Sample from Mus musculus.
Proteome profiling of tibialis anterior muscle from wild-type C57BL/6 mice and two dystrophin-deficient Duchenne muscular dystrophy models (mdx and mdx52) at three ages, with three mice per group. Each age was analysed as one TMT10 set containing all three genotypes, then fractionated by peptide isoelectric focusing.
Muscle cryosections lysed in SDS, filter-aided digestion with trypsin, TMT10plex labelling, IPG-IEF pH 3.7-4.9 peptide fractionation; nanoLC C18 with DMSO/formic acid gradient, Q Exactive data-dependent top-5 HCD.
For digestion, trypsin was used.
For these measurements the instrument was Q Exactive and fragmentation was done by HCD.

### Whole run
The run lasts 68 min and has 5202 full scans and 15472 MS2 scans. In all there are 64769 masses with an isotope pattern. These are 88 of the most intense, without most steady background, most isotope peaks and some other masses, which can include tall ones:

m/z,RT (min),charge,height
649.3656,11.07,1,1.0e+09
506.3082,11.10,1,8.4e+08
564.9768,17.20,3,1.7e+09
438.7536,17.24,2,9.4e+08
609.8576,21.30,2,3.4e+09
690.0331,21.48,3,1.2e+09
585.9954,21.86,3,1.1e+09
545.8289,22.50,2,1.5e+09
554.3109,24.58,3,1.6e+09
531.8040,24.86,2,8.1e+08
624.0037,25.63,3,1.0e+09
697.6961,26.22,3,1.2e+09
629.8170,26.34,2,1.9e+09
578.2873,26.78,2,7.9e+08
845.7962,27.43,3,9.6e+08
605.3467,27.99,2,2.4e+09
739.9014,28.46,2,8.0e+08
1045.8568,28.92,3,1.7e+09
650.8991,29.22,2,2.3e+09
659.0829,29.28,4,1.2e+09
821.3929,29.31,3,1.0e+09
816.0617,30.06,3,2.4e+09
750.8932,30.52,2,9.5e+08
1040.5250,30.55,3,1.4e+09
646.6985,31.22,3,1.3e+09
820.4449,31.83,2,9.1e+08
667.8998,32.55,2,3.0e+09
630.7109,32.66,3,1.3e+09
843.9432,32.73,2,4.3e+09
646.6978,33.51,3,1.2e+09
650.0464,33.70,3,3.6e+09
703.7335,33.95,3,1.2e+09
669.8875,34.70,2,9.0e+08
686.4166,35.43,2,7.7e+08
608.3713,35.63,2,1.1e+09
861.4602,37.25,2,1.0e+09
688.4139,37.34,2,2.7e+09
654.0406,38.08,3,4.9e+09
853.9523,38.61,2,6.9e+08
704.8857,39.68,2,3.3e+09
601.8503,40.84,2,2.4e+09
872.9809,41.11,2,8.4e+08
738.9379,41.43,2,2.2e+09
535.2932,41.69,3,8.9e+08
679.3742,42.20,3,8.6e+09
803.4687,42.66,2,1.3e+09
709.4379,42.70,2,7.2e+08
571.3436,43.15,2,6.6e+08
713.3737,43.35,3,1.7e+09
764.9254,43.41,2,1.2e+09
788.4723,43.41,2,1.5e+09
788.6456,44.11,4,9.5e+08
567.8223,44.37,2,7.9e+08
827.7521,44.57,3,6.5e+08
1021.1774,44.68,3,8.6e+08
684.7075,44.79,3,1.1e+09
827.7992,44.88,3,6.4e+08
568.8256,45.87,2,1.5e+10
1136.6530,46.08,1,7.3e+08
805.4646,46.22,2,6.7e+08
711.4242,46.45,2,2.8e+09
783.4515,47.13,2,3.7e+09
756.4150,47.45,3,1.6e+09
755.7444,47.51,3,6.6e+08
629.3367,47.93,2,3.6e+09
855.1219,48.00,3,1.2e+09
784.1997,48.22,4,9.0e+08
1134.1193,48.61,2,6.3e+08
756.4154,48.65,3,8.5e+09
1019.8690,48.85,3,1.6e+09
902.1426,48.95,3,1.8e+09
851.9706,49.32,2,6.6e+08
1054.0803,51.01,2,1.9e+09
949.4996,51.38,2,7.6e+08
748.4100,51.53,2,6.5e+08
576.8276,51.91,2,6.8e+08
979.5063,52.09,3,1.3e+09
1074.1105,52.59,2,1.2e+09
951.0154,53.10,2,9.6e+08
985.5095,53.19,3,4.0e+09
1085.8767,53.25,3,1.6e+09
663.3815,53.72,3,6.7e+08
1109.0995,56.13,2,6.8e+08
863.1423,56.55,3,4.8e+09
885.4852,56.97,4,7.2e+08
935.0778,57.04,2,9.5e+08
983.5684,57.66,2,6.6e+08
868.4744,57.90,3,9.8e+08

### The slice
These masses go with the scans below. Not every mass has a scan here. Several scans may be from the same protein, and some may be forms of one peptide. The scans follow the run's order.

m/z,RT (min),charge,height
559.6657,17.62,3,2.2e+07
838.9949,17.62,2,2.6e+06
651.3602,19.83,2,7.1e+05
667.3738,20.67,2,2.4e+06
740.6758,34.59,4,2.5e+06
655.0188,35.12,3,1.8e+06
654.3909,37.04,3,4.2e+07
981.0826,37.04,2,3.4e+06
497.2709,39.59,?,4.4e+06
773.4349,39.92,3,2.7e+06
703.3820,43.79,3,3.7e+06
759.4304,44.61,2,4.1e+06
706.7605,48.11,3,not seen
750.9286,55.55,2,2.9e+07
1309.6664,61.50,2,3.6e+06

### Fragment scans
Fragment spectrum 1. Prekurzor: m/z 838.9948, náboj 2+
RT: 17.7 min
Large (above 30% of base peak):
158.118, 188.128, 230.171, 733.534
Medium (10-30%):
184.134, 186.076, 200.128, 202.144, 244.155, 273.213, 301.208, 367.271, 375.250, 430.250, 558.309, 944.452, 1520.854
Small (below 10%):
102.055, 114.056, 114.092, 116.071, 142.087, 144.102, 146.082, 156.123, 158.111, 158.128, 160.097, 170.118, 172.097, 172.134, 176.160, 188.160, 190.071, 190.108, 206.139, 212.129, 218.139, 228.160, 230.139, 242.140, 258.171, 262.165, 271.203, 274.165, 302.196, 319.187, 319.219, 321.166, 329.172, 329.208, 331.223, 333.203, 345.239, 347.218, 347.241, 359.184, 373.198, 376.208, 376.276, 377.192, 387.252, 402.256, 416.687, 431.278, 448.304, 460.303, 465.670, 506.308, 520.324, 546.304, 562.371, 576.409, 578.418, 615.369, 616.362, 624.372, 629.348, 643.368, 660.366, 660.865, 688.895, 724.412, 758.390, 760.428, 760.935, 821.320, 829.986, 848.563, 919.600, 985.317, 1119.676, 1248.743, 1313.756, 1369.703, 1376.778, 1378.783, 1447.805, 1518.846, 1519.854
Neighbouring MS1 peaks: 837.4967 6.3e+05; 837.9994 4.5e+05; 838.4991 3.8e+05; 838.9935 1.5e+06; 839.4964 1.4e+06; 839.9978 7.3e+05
Plausible peptides:
1) [TMT6plex]-AEQAEADK[TMT6plex]K[TMT6plex] (very strong)
Annotated peaks:
230.17  intact tag
733.53  y2
301.21  b1
944.45  b7
430.25  b2
273.21  a1
558.31  b3
376.28  y1
402.26  a2
688.90  y8++
1119.68  y6
919.60  y4
629.35  b4
624.37  y7++
1376.78  y8
848.56  y3
758.39  b5
460.30  y4++
102.06  immonium E
829.99  prec-H2O++
615.37  y7-H2O++

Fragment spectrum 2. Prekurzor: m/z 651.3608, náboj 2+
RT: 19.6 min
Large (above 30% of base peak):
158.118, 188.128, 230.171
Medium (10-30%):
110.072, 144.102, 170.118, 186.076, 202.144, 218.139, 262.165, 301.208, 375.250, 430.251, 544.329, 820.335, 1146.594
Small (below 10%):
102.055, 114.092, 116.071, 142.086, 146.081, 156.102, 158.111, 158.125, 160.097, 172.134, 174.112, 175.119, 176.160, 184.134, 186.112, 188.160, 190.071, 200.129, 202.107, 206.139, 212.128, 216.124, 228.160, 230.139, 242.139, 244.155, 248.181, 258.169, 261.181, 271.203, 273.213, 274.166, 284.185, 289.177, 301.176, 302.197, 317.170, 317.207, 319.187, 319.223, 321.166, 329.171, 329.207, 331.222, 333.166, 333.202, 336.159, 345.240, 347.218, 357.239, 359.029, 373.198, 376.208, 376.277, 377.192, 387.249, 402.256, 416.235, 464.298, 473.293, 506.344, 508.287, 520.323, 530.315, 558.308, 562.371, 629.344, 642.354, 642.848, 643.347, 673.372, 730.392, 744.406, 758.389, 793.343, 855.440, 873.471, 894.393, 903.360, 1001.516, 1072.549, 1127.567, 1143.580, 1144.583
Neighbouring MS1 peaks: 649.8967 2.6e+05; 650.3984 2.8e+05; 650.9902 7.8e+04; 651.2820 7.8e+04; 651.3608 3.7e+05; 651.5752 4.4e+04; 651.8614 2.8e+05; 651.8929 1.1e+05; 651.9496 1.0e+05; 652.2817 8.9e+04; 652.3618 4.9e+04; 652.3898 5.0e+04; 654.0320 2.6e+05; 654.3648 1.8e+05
Plausible peptides:
1) [TMT6plex]-AEQAEAD[Dehydrated]K[TMT6plex] (weak)
Annotated peaks:
230.17  intact tag
430.25  b2
544.33  y3
301.21  b1
273.21  a1
558.31  b3
744.41  y5
673.37  y4
629.34  b4
376.28  y1
758.39  b5
402.26  a2
473.29  y2
1001.52  y7
102.06  immonium E
530.32  a3
855.44  y6-NH3
642.85  prec-NH3++
730.39  a5
642.35  prec-H2O++

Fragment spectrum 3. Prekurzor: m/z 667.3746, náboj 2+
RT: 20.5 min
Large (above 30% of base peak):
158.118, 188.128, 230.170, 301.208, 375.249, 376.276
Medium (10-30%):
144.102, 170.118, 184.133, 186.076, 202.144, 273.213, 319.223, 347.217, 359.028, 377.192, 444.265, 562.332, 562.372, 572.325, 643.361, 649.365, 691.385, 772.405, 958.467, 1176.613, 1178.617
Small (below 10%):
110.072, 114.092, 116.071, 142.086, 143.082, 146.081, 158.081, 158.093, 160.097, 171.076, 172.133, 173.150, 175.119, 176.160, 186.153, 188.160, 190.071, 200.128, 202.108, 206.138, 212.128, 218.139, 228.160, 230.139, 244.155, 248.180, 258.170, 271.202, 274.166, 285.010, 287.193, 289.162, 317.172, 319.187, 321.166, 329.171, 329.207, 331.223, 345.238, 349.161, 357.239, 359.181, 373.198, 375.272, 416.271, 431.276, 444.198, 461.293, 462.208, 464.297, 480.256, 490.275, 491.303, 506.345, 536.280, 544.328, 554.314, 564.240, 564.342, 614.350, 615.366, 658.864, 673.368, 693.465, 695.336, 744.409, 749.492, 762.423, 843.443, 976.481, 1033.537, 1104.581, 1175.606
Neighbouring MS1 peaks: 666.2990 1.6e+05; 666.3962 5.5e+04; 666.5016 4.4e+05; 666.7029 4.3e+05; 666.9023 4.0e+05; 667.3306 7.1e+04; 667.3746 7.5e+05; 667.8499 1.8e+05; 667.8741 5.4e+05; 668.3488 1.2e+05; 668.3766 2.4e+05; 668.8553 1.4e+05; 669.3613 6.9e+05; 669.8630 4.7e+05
Compared with scan 1, this peptide measures about 343.24 Da lighter. Shared peaks include scan 1's b1 and y1. Shifted by that mass: scan 1's y8 to 1033.54 (y7 here).
Plausible peptides:
1) [TMT6plex]-AE[Methyl]QAEADK[TMT6plex] (strong)
Annotated peaks:
230.17  intact tag
376.28  y1
301.21  b1
572.33  b3
444.27  b2
273.21  a1
958.47  b7
772.41  b5
643.36  b4
691.39  y4
554.31  b3-H2O
762.42  y5
544.33  a3
1033.54  y7
843.44  b6
416.27  a2
491.30  y2
615.37  a4
373.20  y5-NH3++
744.41  y5-H2O
673.37  y4-H2O
658.86  prec-NH3++

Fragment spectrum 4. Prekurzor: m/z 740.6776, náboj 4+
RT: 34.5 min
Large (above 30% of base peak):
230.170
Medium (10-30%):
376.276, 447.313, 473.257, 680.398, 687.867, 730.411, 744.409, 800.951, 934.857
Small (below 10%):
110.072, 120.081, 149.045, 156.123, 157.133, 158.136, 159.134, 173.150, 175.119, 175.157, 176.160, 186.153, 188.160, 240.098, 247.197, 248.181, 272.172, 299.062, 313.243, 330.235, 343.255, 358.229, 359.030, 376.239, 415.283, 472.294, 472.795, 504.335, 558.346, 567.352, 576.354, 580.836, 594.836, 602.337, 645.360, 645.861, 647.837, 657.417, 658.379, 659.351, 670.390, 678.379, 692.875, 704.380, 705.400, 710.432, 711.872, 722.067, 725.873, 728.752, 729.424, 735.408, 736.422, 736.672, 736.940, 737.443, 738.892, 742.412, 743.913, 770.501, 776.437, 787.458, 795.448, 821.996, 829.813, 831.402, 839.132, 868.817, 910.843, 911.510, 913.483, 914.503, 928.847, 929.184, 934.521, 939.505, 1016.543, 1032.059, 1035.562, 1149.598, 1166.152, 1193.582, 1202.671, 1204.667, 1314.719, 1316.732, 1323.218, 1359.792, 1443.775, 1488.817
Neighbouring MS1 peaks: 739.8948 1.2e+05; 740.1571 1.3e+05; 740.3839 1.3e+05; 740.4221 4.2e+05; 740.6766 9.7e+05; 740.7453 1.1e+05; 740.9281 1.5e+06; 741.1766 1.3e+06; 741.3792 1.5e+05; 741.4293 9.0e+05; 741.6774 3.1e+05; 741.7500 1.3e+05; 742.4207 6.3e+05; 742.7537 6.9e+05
Plausible peptides:
1) [TMT6plex]-QDTQEK[TMT6plex]EGILPEK[TMT6plex]AEEAK[TMT6plex] (very strong)
Annotated peaks:
230.17  intact tag
376.28  y1
473.26  b2
680.40  y8++
447.31  y2
744.41  b9++
687.87  b8++
800.95  b10++
358.23  b1
567.35  y6++
576.35  y3
705.40  y4
737.44  y9++ 13C
776.44  y5
736.42  prec-NH3++++
659.35  b7++
829.81  y16+++
736.94  y9++
594.84  b6++
831.40  b5
1359.79  y8
736.67  prec-NH3++++ 13C
330.24  a1
710.43  y13+++
558.35  y3-H2O
822.00  y11++
735.41  b9-H2O++
795.45  b15+++
728.75  b13+++
913.48  internal PEK[TMT6plex]AEE
657.42  internal K[TMT6plex]EGI

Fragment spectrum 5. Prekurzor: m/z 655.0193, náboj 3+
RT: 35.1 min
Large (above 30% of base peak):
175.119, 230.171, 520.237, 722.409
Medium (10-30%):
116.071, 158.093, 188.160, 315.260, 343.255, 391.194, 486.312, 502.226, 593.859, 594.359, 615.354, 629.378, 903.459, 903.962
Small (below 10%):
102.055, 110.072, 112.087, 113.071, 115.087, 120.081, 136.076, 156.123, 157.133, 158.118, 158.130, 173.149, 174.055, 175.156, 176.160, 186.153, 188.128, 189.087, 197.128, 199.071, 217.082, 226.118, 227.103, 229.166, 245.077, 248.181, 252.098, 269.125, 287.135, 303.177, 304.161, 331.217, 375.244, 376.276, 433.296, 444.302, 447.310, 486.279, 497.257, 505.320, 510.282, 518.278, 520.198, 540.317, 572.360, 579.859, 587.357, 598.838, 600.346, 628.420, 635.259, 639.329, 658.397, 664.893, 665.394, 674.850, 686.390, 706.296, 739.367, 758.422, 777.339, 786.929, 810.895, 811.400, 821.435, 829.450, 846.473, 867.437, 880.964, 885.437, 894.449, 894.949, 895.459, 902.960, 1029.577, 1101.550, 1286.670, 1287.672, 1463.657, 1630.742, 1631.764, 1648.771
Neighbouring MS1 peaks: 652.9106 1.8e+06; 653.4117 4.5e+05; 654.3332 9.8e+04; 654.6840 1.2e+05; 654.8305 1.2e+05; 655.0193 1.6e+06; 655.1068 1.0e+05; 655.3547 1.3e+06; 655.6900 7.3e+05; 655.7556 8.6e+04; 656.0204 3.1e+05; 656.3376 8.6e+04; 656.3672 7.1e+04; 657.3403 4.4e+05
Plausible peptides:
1) [TMT6plex]-LE[Methyl]EAE[Methyl]K[TMT6plex]AADESER (strong)
Annotated peaks:
230.17  intact tag
175.12  y1
520.24  y4
722.41  b9++
343.26  b1
391.19  y3
615.35  b3
315.26  a1
486.31  b2
594.36  b6++ 13C
629.38  b7++
158.09  y1-NH3
593.86  b6++
502.23  y4-H2O
786.93  b10++
102.06  immonium E
686.39  b4
674.85  y10++
112.09  immonium R-NH3
829.45  b5
811.40  y12++ 13C
777.34  y7
665.39  b8++ 13C
664.89  b8++
217.08  internal ES
587.36  a3
639.33  y9++
810.90  y12++
706.30  y6
304.16  y2
821.44  b11-H2O++
739.37  y11++
245.08  internal DE
635.26  y5
199.07  internal ES-H2O
287.14  y2-NH3
572.36  internal AE[Methyl]K[TMT6plex]
189.09  internal ES-CO
658.40  a4

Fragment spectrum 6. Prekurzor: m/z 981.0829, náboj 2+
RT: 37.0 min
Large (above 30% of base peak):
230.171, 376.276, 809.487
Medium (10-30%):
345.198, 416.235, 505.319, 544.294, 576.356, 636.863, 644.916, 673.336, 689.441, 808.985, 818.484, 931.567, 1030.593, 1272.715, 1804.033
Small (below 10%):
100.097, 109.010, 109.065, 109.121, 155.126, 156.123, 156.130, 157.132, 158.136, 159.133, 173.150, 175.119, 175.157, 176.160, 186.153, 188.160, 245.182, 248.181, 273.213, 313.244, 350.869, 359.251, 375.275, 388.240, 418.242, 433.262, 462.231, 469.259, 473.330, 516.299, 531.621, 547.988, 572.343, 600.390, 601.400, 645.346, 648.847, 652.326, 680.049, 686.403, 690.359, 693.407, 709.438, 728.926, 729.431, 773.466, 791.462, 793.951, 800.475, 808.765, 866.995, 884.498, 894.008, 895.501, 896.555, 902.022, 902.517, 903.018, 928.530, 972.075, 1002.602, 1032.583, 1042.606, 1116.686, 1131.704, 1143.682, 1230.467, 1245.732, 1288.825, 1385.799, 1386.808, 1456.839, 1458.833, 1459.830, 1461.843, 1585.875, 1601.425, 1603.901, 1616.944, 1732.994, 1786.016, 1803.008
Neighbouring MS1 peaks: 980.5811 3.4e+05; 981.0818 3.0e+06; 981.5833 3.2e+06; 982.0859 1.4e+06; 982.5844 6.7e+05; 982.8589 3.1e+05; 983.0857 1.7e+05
Plausible peptides:
1) [TMT6plex]-DAQEK[TMT6plex]LELAEK[TMT6plex] (very strong)
Annotated peaks:
230.17  intact tag
376.28  y1
809.49  y10++ 13C
345.20  b1
808.99  y10++
576.36  y3
689.44  y4
505.32  y2
1272.72  b7
818.48  y5
636.86  b7++
644.92  y7++
416.24  b2
673.34  b4
544.29  b3
1030.59  b5
931.57  y6
1143.68  b6
972.08  prec-H2O++
1386.81  b8 13C
1385.80  b8
1585.88  b10
388.24  a2
693.41  b8++
1002.60  a5
686.40  internal AQEK[TMT6plex]
729.43  internal EK[TMT6plex]LE
1456.84  b9
1288.83  y7
709.44  y8++
728.93  b9++
516.30  a3
800.48  y5-H2O
645.35  a4
359.25  y1-NH3
773.47  y9++
600.39  internal EK[TMT6plex]L
572.34  b6++

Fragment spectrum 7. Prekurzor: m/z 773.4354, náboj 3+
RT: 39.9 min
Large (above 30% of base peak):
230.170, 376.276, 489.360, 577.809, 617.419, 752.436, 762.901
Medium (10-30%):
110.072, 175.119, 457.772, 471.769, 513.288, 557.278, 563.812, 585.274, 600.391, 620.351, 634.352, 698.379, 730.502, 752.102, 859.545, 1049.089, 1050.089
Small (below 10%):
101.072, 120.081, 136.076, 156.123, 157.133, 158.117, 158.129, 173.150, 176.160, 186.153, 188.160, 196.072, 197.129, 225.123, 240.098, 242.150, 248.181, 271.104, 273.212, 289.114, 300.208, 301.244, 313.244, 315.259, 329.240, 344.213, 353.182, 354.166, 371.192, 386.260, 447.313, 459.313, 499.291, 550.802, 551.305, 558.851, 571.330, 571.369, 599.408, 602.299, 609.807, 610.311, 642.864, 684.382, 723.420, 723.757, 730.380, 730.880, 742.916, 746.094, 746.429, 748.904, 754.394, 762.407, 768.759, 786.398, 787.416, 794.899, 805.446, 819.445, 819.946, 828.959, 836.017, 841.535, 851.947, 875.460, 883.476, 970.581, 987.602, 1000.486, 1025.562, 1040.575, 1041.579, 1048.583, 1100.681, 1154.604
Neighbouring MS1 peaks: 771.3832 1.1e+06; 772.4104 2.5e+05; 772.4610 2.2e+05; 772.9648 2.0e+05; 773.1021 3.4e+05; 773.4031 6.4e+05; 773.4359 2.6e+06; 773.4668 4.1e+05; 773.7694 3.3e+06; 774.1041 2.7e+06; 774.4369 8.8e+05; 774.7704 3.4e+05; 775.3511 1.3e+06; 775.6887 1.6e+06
Plausible peptides:
1) [TMT6plex]-D[Dehydrated]EEK[TMT6plex]M[Oxidation]ELQEIQLK[TMT6plex] (weak)
2) [TMT6plex]-D[Dehydrated]EEK[TMT6plex]M[Oxidation]EIQEIQLK[TMT6plex] (weak)
3) [TMT6plex]-DE[Dehydrated]EK[TMT6plex]M[Oxidation]ELQEIQLK[TMT6plex] (very weak)
4) [TMT6plex]-DEE[Dehydrated]K[TMT6plex]M[Oxidation]ELQEIQLK[TMT6plex] (very weak)
Annotated peaks, taking the likeliest candidate:
230.17  intact tag
376.28  y1
752.44  prec-CH4SO+++ 13C
489.36  y2
617.42  y3
752.10  prec-CH4SO+++
730.50  y4
557.28  a3
585.27  b3
600.39  y3-NH3
859.55  y5
471.77  b4++
610.31  b6++ 13C
609.81  b6++
987.60  y6
599.41  y3-H2O
970.58  y6-NH3
794.90  b9++
101.07  immonium Q
1100.68  y7
730.88  b8++ 13C
371.19  internal ELQ
1025.56  b5-CH4SO
730.38  b8++
353.18  internal ELQ-H2O
841.54  y5-H2O
1154.60  b6-CH4SO

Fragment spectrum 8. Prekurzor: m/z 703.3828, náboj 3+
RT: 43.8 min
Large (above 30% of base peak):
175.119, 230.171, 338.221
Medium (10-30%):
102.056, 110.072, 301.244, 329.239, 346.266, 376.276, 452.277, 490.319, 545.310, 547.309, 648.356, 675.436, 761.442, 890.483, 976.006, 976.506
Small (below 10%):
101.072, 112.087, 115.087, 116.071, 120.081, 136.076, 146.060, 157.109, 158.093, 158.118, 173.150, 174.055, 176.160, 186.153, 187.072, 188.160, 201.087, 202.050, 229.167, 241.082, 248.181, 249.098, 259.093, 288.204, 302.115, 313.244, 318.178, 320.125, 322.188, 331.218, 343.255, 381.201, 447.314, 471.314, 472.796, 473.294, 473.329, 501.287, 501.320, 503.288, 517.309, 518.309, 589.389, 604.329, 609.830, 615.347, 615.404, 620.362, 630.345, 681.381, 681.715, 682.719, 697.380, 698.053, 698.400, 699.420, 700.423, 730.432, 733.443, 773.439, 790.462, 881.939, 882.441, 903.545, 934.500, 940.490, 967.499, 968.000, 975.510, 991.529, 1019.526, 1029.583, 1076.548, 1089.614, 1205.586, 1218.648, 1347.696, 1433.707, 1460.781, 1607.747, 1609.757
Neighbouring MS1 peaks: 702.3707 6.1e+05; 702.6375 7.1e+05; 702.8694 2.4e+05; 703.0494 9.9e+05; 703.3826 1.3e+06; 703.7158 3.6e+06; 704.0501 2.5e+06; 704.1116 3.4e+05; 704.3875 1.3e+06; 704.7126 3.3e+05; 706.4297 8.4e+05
Plausible peptides: none found

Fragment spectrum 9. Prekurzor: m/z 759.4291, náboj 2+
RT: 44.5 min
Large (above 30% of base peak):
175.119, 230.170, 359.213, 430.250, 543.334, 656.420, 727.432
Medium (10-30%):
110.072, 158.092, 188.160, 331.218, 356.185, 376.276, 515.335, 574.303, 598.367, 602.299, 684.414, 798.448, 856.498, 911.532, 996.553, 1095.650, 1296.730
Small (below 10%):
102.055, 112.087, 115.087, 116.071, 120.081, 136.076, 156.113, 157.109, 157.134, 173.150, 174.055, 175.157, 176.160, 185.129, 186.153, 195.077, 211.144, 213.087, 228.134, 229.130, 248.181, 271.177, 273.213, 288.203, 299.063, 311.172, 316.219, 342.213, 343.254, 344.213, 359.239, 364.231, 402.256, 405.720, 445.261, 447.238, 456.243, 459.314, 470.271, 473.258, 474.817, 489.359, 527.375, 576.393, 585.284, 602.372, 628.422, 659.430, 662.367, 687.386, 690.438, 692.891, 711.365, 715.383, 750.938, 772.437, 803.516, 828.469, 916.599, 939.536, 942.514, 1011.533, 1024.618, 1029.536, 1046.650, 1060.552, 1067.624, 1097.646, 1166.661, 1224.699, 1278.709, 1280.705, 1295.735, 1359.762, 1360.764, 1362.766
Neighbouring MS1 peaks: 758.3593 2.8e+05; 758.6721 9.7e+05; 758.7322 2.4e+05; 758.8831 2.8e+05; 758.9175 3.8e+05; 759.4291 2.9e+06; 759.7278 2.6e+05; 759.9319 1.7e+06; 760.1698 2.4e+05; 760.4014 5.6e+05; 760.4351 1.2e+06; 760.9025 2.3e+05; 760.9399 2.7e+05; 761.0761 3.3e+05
Plausible peptides:
1) [TMT6plex]-EALLAEM[Oxidation]GVAIR (strong)
Annotated peaks:
230.17  intact tag
727.43  prec-CH4SO++
430.25  b2
175.12  y1
359.21  b1
543.33  b3
656.42  b4
598.37  y6-CH4SO
331.22  a1
856.50  b6
1095.65  y11-CH4SO
515.34  y5
798.45  y8-CH4SO
911.53  y9-CH4SO
996.55  b8-CH4SO
158.09  y1-NH3
1024.62  y10-CH4SO
402.26  a2
271.18  y2-NH3
939.54  b7-CH4SO
342.21  y3-NH3
102.06  immonium E
628.42  a4
288.20  y2
1166.66  b10-CH4SO
228.13  internal GVA
1060.55  b8
359.24  y3
112.09  immonium R-NH3
157.11  y1-H2O
662.37  y6

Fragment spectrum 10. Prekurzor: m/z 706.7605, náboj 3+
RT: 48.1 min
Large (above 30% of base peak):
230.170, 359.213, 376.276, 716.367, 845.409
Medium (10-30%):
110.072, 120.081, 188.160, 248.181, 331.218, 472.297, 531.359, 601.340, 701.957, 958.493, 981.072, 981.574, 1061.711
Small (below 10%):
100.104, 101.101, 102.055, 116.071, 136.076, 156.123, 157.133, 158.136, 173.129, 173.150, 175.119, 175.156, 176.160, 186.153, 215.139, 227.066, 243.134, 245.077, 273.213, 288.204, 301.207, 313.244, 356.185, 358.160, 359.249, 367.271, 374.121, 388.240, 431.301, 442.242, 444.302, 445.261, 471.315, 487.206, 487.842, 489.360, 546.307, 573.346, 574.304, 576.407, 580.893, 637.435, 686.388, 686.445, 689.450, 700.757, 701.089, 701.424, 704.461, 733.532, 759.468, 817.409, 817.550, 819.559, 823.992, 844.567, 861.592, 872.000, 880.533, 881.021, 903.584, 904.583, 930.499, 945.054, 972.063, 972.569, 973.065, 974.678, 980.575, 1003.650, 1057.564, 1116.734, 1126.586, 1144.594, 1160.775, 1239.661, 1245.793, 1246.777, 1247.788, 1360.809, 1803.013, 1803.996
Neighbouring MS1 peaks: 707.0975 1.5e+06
Plausible peptides:
1) [TMT6plex]-Q[Deamidated]LEDELVSLQK[TMT6plex]K[TMT6plex] (very strong)
Annotated peaks:
230.17  intact tag
359.21  b1
716.37  b4
845.41  b5
376.28  y1
958.49  b6
331.22  a1
601.34  b3
472.30  b2
1061.71  y5
531.36  y5++
701.96  y8++
1057.56  b7
580.89  y6++
487.84  y4++
431.30  y3++
102.06  immonium E
733.53  y2
861.59  y3
637.44  y7++
1126.59  b8-H2O
880.53  y11++
245.08  internal ED
974.68  y4
872.00  b11++
358.16  internal LED
1160.78  y6
701.42  prec-NH3+++ 13C
930.50  a6
367.27  y2++
243.13  internal LE
444.30  a2
1144.59  b8
215.14  internal LE-CO
573.35  a3
817.41  a5
686.45  internal SLQK[TMT6plex]
701.09  prec-NH3+++
844.57  y3-NH3
759.47  y9++
227.07  internal ED-H2O
823.99  y10++
487.21  internal LEDE
1239.66  b9-H2O
359.25  y1-NH3
374.12  internal EDE
700.76  prec-H2O+++

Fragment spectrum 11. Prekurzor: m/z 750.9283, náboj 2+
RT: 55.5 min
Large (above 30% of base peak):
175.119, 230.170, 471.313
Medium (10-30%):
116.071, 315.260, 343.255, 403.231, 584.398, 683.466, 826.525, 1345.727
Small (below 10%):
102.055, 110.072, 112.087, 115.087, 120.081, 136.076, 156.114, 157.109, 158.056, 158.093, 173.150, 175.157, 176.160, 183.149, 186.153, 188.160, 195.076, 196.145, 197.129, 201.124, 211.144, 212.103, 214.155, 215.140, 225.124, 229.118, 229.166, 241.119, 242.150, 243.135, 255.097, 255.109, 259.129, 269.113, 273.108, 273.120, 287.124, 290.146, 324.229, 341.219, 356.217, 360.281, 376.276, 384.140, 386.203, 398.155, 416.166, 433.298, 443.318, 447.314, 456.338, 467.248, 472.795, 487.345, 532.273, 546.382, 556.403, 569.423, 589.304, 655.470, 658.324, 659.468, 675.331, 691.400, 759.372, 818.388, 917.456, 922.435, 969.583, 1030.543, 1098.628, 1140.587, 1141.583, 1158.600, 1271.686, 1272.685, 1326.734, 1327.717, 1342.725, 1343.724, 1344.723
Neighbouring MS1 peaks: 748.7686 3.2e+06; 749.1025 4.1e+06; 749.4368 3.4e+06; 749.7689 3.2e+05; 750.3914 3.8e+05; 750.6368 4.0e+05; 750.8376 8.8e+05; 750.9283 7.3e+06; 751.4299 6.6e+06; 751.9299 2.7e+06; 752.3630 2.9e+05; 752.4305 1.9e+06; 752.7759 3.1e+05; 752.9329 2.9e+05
Plausible peptides:
1) [TMT6plex]-IQLVE[Methyl]E[Methyl]ELDR (strong)
Annotated peaks:
230.17  intact tag
175.12  y1
471.31  b2
343.26  b1
584.40  b3
315.26  a1
683.47  b4
826.53  b5
403.23  y3
158.09  y1-NH3
969.58  b6
1158.60  y9
1030.54  y8
556.40  a3
917.46  y7
273.12  y2-NH3
1098.63  b7
818.39  y6
1141.58  y9-NH3
112.09  immonium R-NH3
443.32  a2
398.16  internal E[Methyl]E[Methyl]E-H2O
229.12  internal LD
157.11  y1-H2O
1326.73  b9
243.14  internal VE[Methyl]
386.20  y3-NH3
242.15  internal QL
287.12  internal E[Methyl]E[Methyl]
290.15  y2
416.17  internal E[Methyl]E[Methyl]E
269.11  internal E[Methyl]E[Methyl]-H2O
675.33  y5
655.47  a4
215.14  internal VE[Methyl]-CO
255.10  internal E[Methyl]E-H2O
273.11  internal E[Methyl]E
102.06  immonium E
214.16  internal QL-CO
532.27  y4
341.22  internal QLV
201.12  internal LD-CO
259.13  internal E[Methyl]E[Methyl]-CO
225.12  internal VE[Methyl]-H2O
1140.59  y9-H2O
356.22  internal LVE[Methyl]

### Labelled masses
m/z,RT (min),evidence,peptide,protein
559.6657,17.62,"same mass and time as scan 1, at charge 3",[TMT6plex]-AEQAEADK[TMT6plex]K[TMT6plex],Tpm1 (or a close relative)
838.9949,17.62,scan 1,[TMT6plex]-AEQAEADK[TMT6plex]K[TMT6plex],Tpm1 (or a close relative)
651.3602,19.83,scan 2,[TMT6plex]-AEQAEAD[Dehydrated]K[TMT6plex] (only a guess),"Tpm1 (or a close relative), if the peptide is right"
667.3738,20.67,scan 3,[TMT6plex]-AE[Methyl]QAEADK[TMT6plex],Tpm1 (or a close relative)
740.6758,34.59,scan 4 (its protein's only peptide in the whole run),[TMT6plex]-QDTQEK[TMT6plex]EGILPEK[TMT6plex]AEEAK[TMT6plex],Ensa (rests on one peptide)
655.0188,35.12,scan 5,[TMT6plex]-LE[Methyl]EAE[Methyl]K[TMT6plex]AADESER,Tpm1 (or a close relative)
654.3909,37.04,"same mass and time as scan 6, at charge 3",[TMT6plex]-DAQEK[TMT6plex]LELAEK[TMT6plex],Tpm1 (or a close relative)
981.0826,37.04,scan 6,[TMT6plex]-DAQEK[TMT6plex]LELAEK[TMT6plex],Tpm1 (or a close relative)
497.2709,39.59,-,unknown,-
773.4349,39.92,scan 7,[TMT6plex]-D[Dehydrated]EEK[TMT6plex]M[Oxidation]ELQEIQLK[TMT6plex] (site uncertain),Tpm1 (or a close relative)
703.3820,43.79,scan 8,unknown,-
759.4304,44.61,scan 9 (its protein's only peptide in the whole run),[TMT6plex]-EALLAEM[Oxidation]GVAIR,Kif1b (rests on one peptide)
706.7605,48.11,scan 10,[TMT6plex]-Q[Deamidated]LEDELVSLQK[TMT6plex]K[TMT6plex],Tpm1
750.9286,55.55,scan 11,[TMT6plex]-IQLVE[Methyl]E[Methyl]ELDR,Tpm1 (or a close relative)
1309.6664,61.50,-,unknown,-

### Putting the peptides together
- Scans 1, 3, 5, 6, 7, 10 and 11: 7 peptides of Tropomyosin alpha-1 chain (Tpm1, P58771). These scans cover residues 22-30, 38-49, 66-76, 92-101, 113-125 and 137-149 of its 284 residues. 6 of the peptides could also come from a close relative. Scan 2 may belong here too.